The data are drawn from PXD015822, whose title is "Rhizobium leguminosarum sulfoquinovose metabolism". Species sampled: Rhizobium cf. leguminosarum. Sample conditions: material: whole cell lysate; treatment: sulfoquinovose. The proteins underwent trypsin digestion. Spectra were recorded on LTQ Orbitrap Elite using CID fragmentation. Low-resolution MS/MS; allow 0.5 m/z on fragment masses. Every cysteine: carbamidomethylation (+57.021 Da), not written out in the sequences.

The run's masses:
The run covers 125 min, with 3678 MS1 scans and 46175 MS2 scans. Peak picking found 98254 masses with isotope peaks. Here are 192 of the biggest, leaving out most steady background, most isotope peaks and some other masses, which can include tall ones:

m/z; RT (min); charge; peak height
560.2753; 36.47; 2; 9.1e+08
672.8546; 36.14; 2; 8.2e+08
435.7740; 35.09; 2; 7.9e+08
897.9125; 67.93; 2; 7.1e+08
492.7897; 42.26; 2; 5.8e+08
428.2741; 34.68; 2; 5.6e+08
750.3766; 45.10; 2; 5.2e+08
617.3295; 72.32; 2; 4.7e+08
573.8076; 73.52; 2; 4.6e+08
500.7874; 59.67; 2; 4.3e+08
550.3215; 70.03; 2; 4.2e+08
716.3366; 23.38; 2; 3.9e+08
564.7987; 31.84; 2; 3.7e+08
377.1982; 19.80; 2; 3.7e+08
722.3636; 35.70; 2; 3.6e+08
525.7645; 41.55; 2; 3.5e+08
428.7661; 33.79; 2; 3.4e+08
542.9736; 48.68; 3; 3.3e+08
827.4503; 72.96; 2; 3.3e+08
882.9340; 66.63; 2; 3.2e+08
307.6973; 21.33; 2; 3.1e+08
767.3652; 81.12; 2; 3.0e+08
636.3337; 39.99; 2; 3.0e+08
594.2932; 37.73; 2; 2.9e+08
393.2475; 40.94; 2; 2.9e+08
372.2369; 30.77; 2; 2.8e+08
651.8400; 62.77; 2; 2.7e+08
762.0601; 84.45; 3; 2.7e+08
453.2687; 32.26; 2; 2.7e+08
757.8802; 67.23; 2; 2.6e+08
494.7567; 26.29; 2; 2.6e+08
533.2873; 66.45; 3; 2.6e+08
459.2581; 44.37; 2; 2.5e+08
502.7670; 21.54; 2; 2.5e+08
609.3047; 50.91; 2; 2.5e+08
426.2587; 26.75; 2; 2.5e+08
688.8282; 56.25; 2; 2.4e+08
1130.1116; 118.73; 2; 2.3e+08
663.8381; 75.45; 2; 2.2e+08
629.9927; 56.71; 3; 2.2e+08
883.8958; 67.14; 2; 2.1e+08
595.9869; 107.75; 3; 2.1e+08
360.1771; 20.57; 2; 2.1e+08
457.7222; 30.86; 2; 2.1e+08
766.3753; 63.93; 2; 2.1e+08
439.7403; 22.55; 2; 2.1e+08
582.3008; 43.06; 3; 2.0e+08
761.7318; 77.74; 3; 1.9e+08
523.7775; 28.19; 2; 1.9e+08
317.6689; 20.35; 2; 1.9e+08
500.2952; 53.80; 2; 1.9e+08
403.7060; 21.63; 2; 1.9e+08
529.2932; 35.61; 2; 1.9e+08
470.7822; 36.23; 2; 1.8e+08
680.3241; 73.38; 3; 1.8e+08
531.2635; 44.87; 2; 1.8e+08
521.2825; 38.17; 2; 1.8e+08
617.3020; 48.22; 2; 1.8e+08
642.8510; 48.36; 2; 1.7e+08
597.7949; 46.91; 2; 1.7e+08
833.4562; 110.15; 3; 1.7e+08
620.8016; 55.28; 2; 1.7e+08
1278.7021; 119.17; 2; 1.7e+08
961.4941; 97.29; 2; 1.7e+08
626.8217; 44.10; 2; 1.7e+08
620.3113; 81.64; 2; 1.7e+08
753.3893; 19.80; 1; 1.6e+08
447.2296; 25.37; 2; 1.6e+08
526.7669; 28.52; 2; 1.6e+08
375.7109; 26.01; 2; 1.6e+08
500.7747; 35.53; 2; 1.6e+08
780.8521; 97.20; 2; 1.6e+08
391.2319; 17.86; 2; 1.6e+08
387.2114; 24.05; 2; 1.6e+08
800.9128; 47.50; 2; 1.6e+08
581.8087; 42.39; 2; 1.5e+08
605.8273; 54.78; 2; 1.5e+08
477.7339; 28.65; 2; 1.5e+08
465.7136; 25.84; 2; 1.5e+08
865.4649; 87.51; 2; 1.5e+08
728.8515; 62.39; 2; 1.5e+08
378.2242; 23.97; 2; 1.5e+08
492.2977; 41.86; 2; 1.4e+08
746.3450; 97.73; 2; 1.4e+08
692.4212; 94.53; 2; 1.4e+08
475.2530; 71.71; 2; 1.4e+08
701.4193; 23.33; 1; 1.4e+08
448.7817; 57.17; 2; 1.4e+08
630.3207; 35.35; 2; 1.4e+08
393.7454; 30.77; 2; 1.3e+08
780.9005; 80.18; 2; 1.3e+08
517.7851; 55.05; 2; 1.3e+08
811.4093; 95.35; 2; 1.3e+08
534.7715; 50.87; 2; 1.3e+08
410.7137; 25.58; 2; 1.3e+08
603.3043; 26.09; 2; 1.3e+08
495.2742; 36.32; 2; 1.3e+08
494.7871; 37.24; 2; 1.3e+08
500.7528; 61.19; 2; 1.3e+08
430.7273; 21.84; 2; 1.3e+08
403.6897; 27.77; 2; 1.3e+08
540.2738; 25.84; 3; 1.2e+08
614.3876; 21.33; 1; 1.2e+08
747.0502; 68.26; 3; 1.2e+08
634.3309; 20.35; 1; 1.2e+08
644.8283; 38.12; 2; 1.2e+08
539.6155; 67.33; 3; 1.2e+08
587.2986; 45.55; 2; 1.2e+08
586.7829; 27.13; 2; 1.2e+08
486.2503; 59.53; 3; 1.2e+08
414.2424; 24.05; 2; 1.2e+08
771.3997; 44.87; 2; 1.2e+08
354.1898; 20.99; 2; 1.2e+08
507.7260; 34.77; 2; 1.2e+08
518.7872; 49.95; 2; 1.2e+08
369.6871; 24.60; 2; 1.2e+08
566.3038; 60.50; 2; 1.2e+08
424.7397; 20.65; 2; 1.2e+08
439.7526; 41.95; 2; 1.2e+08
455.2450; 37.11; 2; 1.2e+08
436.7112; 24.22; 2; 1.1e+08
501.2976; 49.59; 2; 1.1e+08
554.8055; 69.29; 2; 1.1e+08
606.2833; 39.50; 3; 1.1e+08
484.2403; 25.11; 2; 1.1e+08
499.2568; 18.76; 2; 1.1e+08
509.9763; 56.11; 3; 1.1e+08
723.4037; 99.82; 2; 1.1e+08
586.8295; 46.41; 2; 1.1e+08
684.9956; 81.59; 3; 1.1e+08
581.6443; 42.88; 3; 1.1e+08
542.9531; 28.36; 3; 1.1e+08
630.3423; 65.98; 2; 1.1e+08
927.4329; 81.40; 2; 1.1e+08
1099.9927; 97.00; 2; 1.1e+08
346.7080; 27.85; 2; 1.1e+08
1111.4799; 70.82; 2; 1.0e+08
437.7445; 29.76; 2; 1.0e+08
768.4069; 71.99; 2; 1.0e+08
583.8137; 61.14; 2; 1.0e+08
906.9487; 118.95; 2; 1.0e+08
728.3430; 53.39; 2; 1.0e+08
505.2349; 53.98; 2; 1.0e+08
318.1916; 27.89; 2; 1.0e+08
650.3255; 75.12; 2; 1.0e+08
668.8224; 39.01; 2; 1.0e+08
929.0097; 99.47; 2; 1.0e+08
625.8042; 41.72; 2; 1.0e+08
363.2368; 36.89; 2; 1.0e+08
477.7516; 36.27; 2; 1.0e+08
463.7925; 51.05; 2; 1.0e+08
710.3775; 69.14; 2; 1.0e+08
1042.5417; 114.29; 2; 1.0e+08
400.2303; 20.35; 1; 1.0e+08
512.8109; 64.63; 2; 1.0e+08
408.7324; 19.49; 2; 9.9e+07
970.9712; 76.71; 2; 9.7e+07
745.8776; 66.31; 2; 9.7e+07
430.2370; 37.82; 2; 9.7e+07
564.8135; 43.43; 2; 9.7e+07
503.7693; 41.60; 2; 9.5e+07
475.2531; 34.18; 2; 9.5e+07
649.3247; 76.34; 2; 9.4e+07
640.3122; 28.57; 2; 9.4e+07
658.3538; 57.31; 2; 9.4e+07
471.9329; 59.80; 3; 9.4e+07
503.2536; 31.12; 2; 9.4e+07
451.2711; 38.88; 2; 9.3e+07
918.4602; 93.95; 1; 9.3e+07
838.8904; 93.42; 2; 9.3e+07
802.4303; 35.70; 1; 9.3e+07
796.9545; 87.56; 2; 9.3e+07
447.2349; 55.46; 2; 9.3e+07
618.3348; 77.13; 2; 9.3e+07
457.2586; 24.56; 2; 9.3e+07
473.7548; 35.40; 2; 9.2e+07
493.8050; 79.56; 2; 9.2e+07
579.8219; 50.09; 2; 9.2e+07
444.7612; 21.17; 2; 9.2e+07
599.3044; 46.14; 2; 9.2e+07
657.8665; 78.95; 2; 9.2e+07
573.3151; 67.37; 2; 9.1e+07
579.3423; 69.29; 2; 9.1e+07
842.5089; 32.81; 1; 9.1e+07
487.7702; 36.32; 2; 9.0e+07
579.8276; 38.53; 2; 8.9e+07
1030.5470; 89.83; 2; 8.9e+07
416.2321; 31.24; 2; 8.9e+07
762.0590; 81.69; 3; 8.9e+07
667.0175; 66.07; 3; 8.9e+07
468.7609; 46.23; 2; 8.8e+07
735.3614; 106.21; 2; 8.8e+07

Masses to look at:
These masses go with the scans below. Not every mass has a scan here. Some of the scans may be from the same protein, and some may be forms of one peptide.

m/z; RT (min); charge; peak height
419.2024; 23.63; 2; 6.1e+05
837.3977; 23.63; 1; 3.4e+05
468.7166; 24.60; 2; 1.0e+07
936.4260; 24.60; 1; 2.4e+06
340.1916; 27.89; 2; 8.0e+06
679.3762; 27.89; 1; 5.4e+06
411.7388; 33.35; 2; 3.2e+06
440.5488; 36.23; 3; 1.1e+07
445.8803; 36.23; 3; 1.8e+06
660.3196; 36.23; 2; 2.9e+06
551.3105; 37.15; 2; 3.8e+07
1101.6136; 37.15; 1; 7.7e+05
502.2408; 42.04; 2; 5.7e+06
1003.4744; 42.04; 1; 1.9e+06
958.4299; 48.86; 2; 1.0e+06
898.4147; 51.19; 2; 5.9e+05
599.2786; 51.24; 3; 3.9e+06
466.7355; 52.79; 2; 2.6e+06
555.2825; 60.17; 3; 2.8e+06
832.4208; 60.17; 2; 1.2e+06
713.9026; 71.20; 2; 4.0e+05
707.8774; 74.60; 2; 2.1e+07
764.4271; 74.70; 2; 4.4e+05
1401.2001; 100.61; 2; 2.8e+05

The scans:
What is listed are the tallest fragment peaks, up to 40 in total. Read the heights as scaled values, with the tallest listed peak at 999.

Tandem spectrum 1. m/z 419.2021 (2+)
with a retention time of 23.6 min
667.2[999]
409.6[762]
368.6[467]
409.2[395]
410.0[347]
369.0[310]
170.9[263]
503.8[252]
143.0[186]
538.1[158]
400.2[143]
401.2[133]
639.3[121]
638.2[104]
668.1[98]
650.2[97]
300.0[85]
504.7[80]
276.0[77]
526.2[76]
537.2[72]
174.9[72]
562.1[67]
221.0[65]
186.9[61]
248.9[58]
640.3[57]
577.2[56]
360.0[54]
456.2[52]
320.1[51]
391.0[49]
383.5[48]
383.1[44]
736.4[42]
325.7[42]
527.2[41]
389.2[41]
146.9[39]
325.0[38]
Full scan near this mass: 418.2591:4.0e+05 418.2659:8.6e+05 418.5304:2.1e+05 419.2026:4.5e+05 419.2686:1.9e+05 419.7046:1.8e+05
Leading candidate: AVEFDEK
P(correct): 0.99
Source protein: DNA-directed RNA polymerase subunit beta' (rpoC, A0A179BYT6, Rhizobium leguminosarum)
Labelled peaks: 143.0 a2, 146.9 y1, 170.9 b2, 276.0 y2, 300.0 b3, 383.5 y6++, 391.0 y3, 538.1 y4, 562.1 b5, 650.2 y5-NH3, 667.2 y5, 668.1 y5 iso1

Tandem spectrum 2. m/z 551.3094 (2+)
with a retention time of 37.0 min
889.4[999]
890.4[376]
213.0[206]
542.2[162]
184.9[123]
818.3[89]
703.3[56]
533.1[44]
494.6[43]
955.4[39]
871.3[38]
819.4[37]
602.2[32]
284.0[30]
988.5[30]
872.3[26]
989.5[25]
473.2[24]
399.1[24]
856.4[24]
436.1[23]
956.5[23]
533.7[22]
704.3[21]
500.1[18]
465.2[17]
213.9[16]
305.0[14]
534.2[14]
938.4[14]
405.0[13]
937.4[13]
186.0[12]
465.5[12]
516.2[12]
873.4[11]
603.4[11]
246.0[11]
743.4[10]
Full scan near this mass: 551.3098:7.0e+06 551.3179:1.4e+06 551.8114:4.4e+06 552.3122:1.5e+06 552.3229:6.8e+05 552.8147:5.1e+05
Leading candidate: IVADTENLVK
P(correct): 0.99
Source protein: DNA-directed RNA polymerase subunit beta' (rpoC, A0A179BYT6, Rhizobium leguminosarum)
Labelled peaks: 184.9 a2, 213.0 b2, 246.0 y2, 284.0 b3, 399.1 b4, 436.1 y8-H2O++, 473.2 y4, 494.6 y9++, 500.1 b5, 542.2 p-H2O++, 602.2 y5, 603.4 y5 iso1, 703.3 y6, 704.3 y6 iso1, 818.3 y7, 819.4 y7 iso1, 856.4 b8, 871.3 y8-H2O, 889.4 y8, 890.4 y8 iso1, 937.4 b9-H2O, 938.4 b9-NH3, 955.4 b9, 956.5 b9 iso1, 988.5 y9

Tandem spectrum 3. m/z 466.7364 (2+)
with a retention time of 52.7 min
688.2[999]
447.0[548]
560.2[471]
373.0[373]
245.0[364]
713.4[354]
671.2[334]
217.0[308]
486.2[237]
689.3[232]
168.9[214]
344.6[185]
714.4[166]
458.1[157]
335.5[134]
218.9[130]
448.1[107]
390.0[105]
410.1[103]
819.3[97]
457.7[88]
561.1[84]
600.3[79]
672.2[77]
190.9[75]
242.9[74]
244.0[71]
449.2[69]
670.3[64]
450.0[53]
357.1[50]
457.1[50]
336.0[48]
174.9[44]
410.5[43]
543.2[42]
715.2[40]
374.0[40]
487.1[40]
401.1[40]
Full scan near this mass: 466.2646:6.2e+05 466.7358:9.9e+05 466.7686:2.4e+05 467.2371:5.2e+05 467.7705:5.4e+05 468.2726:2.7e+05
Leading candidate: IMQLGFSH
P(correct): 0.99
Source protein: DNA-directed RNA polymerase subunit beta' (rpoC, A0A179BYT6, Rhizobium leguminosarum)
Labelled peaks: 217.0 a2, 242.9 y2, 245.0 b2, 344.6 y6++, 373.0 b3, 374.0 b3 iso1, 390.0 y3, 401.1 y7-H2O++, 410.1 y7++, 447.0 y4, 448.1 y4 iso1, 457.7 p-H2O++, 486.2 b4, 487.1 b4 iso1, 543.2 b5, 560.2 y5, 561.1 y5 iso1, 670.3 y6-H2O, 671.2 y6-NH3, 688.2 y6, 689.3 y6 iso1, 819.3 y7

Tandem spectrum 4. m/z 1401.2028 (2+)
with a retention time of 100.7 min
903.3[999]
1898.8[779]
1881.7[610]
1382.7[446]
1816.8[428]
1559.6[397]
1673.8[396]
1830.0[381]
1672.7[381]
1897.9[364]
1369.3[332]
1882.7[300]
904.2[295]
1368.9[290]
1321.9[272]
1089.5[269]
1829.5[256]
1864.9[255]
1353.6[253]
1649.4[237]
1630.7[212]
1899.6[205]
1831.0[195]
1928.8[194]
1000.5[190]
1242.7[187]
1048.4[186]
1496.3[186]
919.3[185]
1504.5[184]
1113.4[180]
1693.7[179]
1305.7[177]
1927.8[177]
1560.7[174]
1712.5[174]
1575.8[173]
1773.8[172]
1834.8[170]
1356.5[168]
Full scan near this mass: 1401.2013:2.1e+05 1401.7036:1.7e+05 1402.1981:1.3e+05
Leading candidate: unidentified

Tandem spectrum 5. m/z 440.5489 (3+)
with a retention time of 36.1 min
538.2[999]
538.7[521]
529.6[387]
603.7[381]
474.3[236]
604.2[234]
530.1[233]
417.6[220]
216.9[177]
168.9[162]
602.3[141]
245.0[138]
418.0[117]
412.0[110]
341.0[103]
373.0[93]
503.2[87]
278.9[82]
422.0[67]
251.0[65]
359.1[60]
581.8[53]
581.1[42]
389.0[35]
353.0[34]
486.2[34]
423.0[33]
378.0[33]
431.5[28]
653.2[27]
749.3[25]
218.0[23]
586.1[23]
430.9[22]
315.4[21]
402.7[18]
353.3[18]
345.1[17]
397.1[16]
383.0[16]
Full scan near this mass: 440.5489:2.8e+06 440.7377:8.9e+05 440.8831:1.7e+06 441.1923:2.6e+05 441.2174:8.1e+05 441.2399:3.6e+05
Compared with scan 3, the neutral mass is about 387.17 Da heavier. Recurring here: scan 3's b2, b3 and b4. Moved by the same mass, divided by the ion's charge: scan 3's y6++ to 538.2 (y9++ here), y7++ to 603.7 (y10++ here).
Leading candidate: IMQLGFSHACR
P(correct): 0.99
Source protein: DNA-directed RNA polymerase subunit beta' (rpoC, A0A179BYT6, Rhizobium leguminosarum)
Labelled peaks: 245.0 b2, 278.9 y7+++, 373.0 b3, 417.6 y7++, 474.3 y8++, 486.2 b4, 538.2 y9++, 603.7 y10++

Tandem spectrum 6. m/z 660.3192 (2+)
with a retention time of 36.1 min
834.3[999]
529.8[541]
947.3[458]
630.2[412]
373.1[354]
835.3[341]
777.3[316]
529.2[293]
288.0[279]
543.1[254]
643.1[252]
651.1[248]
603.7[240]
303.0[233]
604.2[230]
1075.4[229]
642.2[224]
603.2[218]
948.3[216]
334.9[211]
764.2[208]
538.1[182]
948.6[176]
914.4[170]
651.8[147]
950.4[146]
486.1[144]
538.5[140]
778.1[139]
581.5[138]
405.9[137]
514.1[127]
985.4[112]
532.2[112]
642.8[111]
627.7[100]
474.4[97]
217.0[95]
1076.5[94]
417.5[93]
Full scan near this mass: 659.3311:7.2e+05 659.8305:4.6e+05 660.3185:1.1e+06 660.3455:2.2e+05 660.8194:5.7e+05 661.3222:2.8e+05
The same neutral mass as scan 5, in a different charge state and at about the same time. Recurring here: that scan's b3, b4, y7++, y8++, y9++ and y10++.
Leading candidate: IMQLGFSHACR
P(correct): 0.99
Source protein: DNA-directed RNA polymerase subunit beta' (rpoC, A0A179BYT6, Rhizobium leguminosarum)
Labelled peaks: 217.0 a2, 334.9 y2, 373.1 b3, 417.5 y7++, 474.4 y8++, 486.1 b4, 538.1 y9++, 543.1 y4, 603.7 y10++, 630.2 y5, 651.1 p-H2O++, 777.3 y6, 778.1 y6 iso1, 834.3 y7, 835.3 y7 iso1, 914.4 b8, 947.3 y8, 948.3 y8 iso1, 985.4 b9, 1075.4 y9, 1076.5 y9 iso1

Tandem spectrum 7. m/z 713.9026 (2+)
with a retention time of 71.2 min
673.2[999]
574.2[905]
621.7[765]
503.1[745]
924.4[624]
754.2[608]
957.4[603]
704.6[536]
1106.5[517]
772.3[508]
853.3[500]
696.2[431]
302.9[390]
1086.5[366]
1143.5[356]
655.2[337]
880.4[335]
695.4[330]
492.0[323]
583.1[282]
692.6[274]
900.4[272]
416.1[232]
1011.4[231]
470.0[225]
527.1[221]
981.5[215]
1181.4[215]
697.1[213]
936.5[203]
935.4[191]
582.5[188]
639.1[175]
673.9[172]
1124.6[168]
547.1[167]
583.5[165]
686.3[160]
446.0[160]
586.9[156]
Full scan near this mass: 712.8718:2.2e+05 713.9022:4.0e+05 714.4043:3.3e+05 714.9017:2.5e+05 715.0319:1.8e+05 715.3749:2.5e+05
Leading candidate: AIVDAGQVVASIGAR
P(correct): 0.50
Alternatives: AIVDAGQVVASLGAR, probability 0.50
Source protein: DNA-directed RNA polymerase subunit beta' (rpoC, A0A179BYT6, Rhizobium leguminosarum)
Labelled peaks (first sequence): 302.9 y3, 416.1 y4, 470.0 b5, 503.1 y5, 527.1 b6, 574.2 y6, 621.7 y13++, 655.2 b7, 673.2 y7, 704.6 p-H2O++, 754.2 b8, 772.3 y8, 853.3 b9, 900.4 y9, 924.4 b10, 957.4 y10, 1011.4 b11, 1106.5 b12-H2O, 1124.6 b12, 1143.5 y12, 1181.4 b13

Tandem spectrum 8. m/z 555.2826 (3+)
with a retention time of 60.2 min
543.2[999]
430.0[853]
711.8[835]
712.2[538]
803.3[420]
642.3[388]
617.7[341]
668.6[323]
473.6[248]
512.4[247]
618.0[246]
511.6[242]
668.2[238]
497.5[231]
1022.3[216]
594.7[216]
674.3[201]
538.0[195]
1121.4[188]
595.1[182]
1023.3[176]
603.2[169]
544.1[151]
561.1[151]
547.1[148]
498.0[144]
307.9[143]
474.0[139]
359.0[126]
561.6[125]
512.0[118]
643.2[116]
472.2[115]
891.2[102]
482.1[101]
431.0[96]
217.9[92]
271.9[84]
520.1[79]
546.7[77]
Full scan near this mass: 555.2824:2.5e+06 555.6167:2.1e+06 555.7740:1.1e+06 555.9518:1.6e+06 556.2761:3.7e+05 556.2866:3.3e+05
Leading candidate: AGISFGKDDMVIPDAK
P(correct): 0.99
Source protein: DNA-directed RNA polymerase subunit beta' (rpoC, A0A179BYT6, Rhizobium leguminosarum)
Labelled peaks: 217.9 y2, 271.9 y5++, 430.0 y4, 431.0 y4 iso1, 511.6 b10++, 543.2 y5, 544.1 y5 iso1, 561.1 b11++, 594.7 y11++, 617.7 b12++, 642.3 y6, 668.6 y12++, 711.8 y13++, 891.2 b9, 1022.3 b10, 1023.3 b10 iso1, 1121.4 b11

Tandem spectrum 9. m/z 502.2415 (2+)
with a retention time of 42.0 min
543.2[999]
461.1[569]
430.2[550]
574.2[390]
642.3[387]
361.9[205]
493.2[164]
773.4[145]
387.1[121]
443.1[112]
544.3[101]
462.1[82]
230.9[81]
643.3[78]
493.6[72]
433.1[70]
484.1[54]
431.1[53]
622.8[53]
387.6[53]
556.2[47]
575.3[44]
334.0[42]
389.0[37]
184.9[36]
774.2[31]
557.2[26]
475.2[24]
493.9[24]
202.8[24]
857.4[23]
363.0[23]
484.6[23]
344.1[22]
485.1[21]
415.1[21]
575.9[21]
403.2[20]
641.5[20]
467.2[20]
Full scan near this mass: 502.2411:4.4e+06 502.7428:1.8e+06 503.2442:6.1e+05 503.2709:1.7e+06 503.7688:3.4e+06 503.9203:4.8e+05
Against scan 8, the neutral mass is about 660.36 Da lighter. Recurring here: that scan's y4, y5 and y6. Moved by the same mass: that scan's b9 to 230.9 (b2 here), b10 to 361.9 (b3 here), b11 to 461.1 (b4 here).
Leading candidate: DDMVIPDAK
P(correct): 0.99
Source protein: DNA-directed RNA polymerase subunit beta' (rpoC, A0A179BYT6, Rhizobium leguminosarum)
Labelled peaks: 230.9 b2, 334.0 a3, 344.1 b3-H2O, 361.9 b3, 363.0 b3 iso1, 387.1 y7++, 430.2 y4, 431.1 y4 iso1, 433.1 a4, 443.1 b4-H2O, 461.1 b4, 462.1 b4 iso1, 493.2 p-H2O++, 543.2 y5, 544.3 y5 iso1, 556.2 b5-H2O, 574.2 b5, 575.3 b5 iso1, 642.3 y6, 643.3 y6 iso1, 773.4 y7, 857.4 b8

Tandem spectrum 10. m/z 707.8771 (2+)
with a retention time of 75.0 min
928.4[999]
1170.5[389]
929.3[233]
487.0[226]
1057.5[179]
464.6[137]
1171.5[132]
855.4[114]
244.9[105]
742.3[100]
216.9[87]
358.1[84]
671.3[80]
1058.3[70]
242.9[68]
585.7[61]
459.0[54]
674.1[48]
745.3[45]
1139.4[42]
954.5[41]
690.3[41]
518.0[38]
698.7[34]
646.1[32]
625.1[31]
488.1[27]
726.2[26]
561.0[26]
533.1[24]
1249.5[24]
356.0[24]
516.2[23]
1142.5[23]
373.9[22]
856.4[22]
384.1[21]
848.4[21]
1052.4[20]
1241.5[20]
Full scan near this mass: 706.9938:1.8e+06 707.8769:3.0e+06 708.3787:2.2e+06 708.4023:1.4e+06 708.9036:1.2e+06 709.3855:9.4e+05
Leading candidate: MILEPDVVEIEK
P(correct): 0.90
Source protein: DNA-directed RNA polymerase subunit beta' (rpoC, A0A179BYT6, Rhizobium leguminosarum)
Labelled peaks: 216.9 a2, 244.9 b2, 358.1 b3, 459.0 a4, 464.6 y8++, 487.0 b4, 488.1 b4 iso1, 518.0 y4, 585.7 y10++, 671.3 a6, 698.7 p-H2O++, 928.4 y8, 929.3 y8 iso1, 1057.5 y9, 1058.3 y9 iso1, 1139.4 b10, 1170.5 y10, 1171.5 y10 iso1

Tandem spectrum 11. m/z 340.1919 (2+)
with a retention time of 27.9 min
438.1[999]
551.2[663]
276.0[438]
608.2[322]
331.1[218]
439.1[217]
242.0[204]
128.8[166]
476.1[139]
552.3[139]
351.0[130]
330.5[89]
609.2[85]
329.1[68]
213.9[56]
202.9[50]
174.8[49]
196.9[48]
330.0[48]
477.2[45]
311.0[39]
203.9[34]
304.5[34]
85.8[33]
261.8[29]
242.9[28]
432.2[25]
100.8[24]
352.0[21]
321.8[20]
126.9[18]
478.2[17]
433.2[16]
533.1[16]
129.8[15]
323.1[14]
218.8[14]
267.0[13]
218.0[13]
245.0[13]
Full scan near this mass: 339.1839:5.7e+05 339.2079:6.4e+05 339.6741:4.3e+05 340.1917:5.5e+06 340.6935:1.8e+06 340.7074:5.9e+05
Leading candidate: AGISFGK
P(correct): 0.98
Source protein: DNA-directed RNA polymerase subunit beta' (rpoC, A0A179BYT6, Rhizobium leguminosarum)
Labelled peaks: 85.8 L/I immonium, 100.8 a2, 128.8 b2, 242.0 b3, 276.0 y5++, 304.5 y6++, 311.0 b4-H2O, 329.1 b4, 331.1 p-H2O++, 351.0 y3, 352.0 y3 iso1, 438.1 y4, 439.1 y4 iso1, 476.1 b5, 477.2 b5 iso1, 551.2 y5, 552.3 y5 iso1, 608.2 y6, 609.2 y6 iso1

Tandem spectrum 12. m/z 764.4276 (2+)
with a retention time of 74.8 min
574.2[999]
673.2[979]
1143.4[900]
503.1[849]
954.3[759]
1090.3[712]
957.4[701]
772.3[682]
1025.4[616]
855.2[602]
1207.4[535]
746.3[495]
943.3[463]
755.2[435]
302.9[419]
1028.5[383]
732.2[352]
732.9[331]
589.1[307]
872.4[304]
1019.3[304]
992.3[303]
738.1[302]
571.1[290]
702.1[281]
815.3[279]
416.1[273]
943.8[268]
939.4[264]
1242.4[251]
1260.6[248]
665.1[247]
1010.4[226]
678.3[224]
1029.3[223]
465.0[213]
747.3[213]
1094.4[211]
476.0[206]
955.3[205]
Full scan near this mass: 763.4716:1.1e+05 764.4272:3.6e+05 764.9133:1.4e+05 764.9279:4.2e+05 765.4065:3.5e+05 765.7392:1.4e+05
Leading candidate: TAIVDAGQVVASIGAR
P(correct): 0.50
Alternatives: TAIVDAGQVVASLGAR, probability 0.50
Source protein: DNA-directed RNA polymerase subunit beta' (rpoC, A0A179BYT6, Rhizobium leguminosarum)
Labelled peaks (first sequence): 302.9 y3, 416.1 y4, 503.1 y5, 571.1 b6, 574.2 y6, 673.2 y7, 678.3 y14++, 755.2 p-H2O++, 772.3 y8, 855.2 b9, 939.4 y10-H2O, 954.3 b10, 955.3 b10 iso1, 957.4 y10, 1010.4 y11-H2O, 1025.4 b11, 1028.5 y11, 1029.3 y11 iso1, 1094.4 b12-H2O, 1143.4 y12, 1242.4 y13

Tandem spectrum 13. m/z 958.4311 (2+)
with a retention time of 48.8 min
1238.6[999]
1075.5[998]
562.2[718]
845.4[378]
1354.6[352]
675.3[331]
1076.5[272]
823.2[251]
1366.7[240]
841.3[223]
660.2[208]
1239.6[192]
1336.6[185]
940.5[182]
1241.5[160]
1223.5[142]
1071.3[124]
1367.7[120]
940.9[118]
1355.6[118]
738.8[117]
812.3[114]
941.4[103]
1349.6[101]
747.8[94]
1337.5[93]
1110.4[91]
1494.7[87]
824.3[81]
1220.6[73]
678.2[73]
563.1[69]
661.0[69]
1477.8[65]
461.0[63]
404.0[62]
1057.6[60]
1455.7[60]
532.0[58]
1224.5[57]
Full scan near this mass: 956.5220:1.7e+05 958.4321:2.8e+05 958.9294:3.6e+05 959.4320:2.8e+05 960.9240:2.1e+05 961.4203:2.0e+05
Leading candidate: EYEQQYN(+0.98)DGLITQGEK
P(correct): 0.95
Source protein: DNA-directed RNA polymerase subunit beta' (rpoC, A0A179BYT6, Rhizobium leguminosarum)
Labelled peaks: 404.0 b3-H2O, 461.0 y4, 532.0 b4-H2O, 562.2 y5, 563.1 y5 iso1, 660.2 b5-H2O, 661.0 b5-H2O iso1, 675.3 y6, 678.2 b5, 747.8 y13++, 812.3 y14++, 823.2 b6-H2O, 841.3 b6, 845.4 y8, 1057.6 y10-H2O, 1071.3 b8, 1075.5 y10, 1076.5 y10 iso1, 1110.4 b9-H2O, 1220.6 y11-H2O, 1223.5 b10-H2O, 1238.6 y11, 1239.6 y11 iso1, 1241.5 b10, 1336.6 b11-H2O, 1349.6 y12-NH3, 1354.6 b11, 1355.6 b11 iso1, 1366.7 y12, 1367.7 y12 iso1, 1455.7 b12, 1494.7 y13

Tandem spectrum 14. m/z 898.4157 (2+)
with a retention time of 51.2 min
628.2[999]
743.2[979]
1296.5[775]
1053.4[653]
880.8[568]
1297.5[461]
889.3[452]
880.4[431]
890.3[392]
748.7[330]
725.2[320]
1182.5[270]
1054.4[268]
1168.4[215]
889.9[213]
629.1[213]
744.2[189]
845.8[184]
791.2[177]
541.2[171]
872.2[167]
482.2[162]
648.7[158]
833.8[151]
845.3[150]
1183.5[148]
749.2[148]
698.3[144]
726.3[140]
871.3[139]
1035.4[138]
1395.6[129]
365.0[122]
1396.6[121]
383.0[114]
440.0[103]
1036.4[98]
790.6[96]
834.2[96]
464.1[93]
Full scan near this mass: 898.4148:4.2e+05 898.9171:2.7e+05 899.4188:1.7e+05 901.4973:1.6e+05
Leading candidate: EGLTVNEYFN(+0.98)STHGAR
P(correct): 0.95
Source protein: DNA-directed RNA polymerase subunit beta' (rpoC, A0A179BYT6, Rhizobium leguminosarum)
Labelled peaks: 383.0 b4-H2O, 440.0 y4, 482.2 b5-H2O, 541.2 y5, 628.2 y6, 629.1 y6 iso1, 648.7 y11++, 698.3 y12++, 725.2 b7-H2O, 743.2 y7 or b7, 748.7 y13++, 833.8 y15++, 872.2 y8-H2O, 889.3 p-H2O++, 890.3 y8, 1035.4 b9-H2O or y9-H2O, 1053.4 y9, 1054.4 y9 iso1, 1168.4 b10, 1182.5 y10, 1183.5 y10 iso1, 1296.5 y11, 1297.5 y11 iso1, 1395.6 y12, 1396.6 y12 iso1

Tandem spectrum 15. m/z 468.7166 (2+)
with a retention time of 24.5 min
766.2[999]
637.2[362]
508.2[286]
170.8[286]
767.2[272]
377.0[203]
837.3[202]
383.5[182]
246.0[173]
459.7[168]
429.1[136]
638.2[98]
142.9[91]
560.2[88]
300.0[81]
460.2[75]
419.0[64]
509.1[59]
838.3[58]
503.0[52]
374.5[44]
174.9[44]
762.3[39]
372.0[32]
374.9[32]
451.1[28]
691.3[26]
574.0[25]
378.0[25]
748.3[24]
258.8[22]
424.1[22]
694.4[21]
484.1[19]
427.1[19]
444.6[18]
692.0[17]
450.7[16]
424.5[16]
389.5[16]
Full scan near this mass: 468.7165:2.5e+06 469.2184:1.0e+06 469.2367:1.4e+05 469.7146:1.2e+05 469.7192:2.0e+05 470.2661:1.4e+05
Leading candidate: VAEEMMAR
P(correct): 0.99
Source protein: DNA-directed RNA polymerase subunit beta' (rpoC, A0A179BYT6, Rhizobium leguminosarum)
Labelled peaks: 142.9 a2, 170.8 b2, 174.9 y1, 246.0 y2, 300.0 b3, 377.0 y3, 378.0 y3 iso1, 383.5 y6++, 419.0 y7++, 429.1 b4, 459.7 p-H2O++, 508.2 y4, 509.1 y4 iso1, 560.2 b5, 637.2 y5, 638.2 y5 iso1, 691.3 b6, 748.3 y6-H2O, 762.3 b7, 766.2 y6, 767.2 y6 iso1, 837.3 y7, 838.3 y7 iso1

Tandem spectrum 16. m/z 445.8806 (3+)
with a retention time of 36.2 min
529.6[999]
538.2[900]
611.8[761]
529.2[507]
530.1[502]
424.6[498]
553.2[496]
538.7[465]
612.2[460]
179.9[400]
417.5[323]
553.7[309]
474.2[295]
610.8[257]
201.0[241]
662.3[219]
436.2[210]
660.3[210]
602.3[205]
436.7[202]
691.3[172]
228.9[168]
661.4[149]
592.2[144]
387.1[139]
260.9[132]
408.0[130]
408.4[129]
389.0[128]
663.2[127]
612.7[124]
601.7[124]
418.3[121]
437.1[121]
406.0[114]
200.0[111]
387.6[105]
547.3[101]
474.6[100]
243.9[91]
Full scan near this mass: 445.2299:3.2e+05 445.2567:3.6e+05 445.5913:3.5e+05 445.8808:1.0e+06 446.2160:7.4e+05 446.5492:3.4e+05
Relative to scan 5, the neutral mass is about 16.00 Da heavier. The peaks in common include scan 5's y7++, y8++ and y9++. Shifted by that mass, divided by the ion's charge: that scan's y10++ to 611.8.
Leading candidate: IM(+15.99)QLGFSHACR
P(correct): 0.98
Source protein: DNA-directed RNA polymerase subunit beta' (rpoC, A0A179BYT6, Rhizobium leguminosarum)
Labelled peaks: 406.0 y3, 417.5 y7++, 474.6 y8++, 538.2 y9++, 611.8 y10++

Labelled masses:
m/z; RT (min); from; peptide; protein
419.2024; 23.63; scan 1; AVEFDEK; rpoC
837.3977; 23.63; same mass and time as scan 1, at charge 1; AVEFDEK; rpoC
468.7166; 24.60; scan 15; VAEEMMAR; rpoC
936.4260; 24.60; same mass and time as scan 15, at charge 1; VAEEMMAR; rpoC
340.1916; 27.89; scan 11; AGISFGK; rpoC
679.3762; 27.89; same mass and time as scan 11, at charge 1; AGISFGK; rpoC
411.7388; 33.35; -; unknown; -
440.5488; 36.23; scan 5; IMQLGFSHACR; rpoC
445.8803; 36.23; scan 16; IM(+15.99)QLGFSHACR; rpoC
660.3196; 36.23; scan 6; IMQLGFSHACR; rpoC
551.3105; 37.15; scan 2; IVADTENLVK; rpoC
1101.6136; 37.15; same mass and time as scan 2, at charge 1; IVADTENLVK; rpoC
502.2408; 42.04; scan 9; DDMVIPDAK; rpoC
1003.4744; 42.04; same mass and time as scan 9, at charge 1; DDMVIPDAK; rpoC
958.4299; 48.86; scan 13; EYEQQYN(+0.98)DGLITQGEK; rpoC
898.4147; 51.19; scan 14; EGLTVNEYFN(+0.98)STHGAR; rpoC
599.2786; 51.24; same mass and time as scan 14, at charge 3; EGLTVNEYFN(+0.98)STHGAR; rpoC
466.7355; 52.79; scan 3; IMQLGFSH; rpoC
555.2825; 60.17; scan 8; AGISFGKDDMVIPDAK; rpoC
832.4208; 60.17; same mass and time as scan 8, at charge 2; AGISFGKDDMVIPDAK; rpoC
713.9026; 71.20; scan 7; AIVDAGQVVASIGAR (I or L uncertain); rpoC
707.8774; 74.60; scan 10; MILEPDVVEIEK; rpoC
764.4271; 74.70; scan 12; TAIVDAGQVVASIGAR (I or L uncertain); rpoC
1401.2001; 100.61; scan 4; unknown; -

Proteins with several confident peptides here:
- Scans 1, 2, 3, 5, 6, 7, 8, 9, 10, 11, 12, 13, 14, 15 and 16: 13 peptides of DNA-directed RNA polymerase subunit beta' (rpoC, A0A179BYT6, Rhizobium leguminosarum). These scans cover residues 624-650, 653-678, 693-700, 703-709, 762-777, 820-835 and 860-871 of its 1402 residues.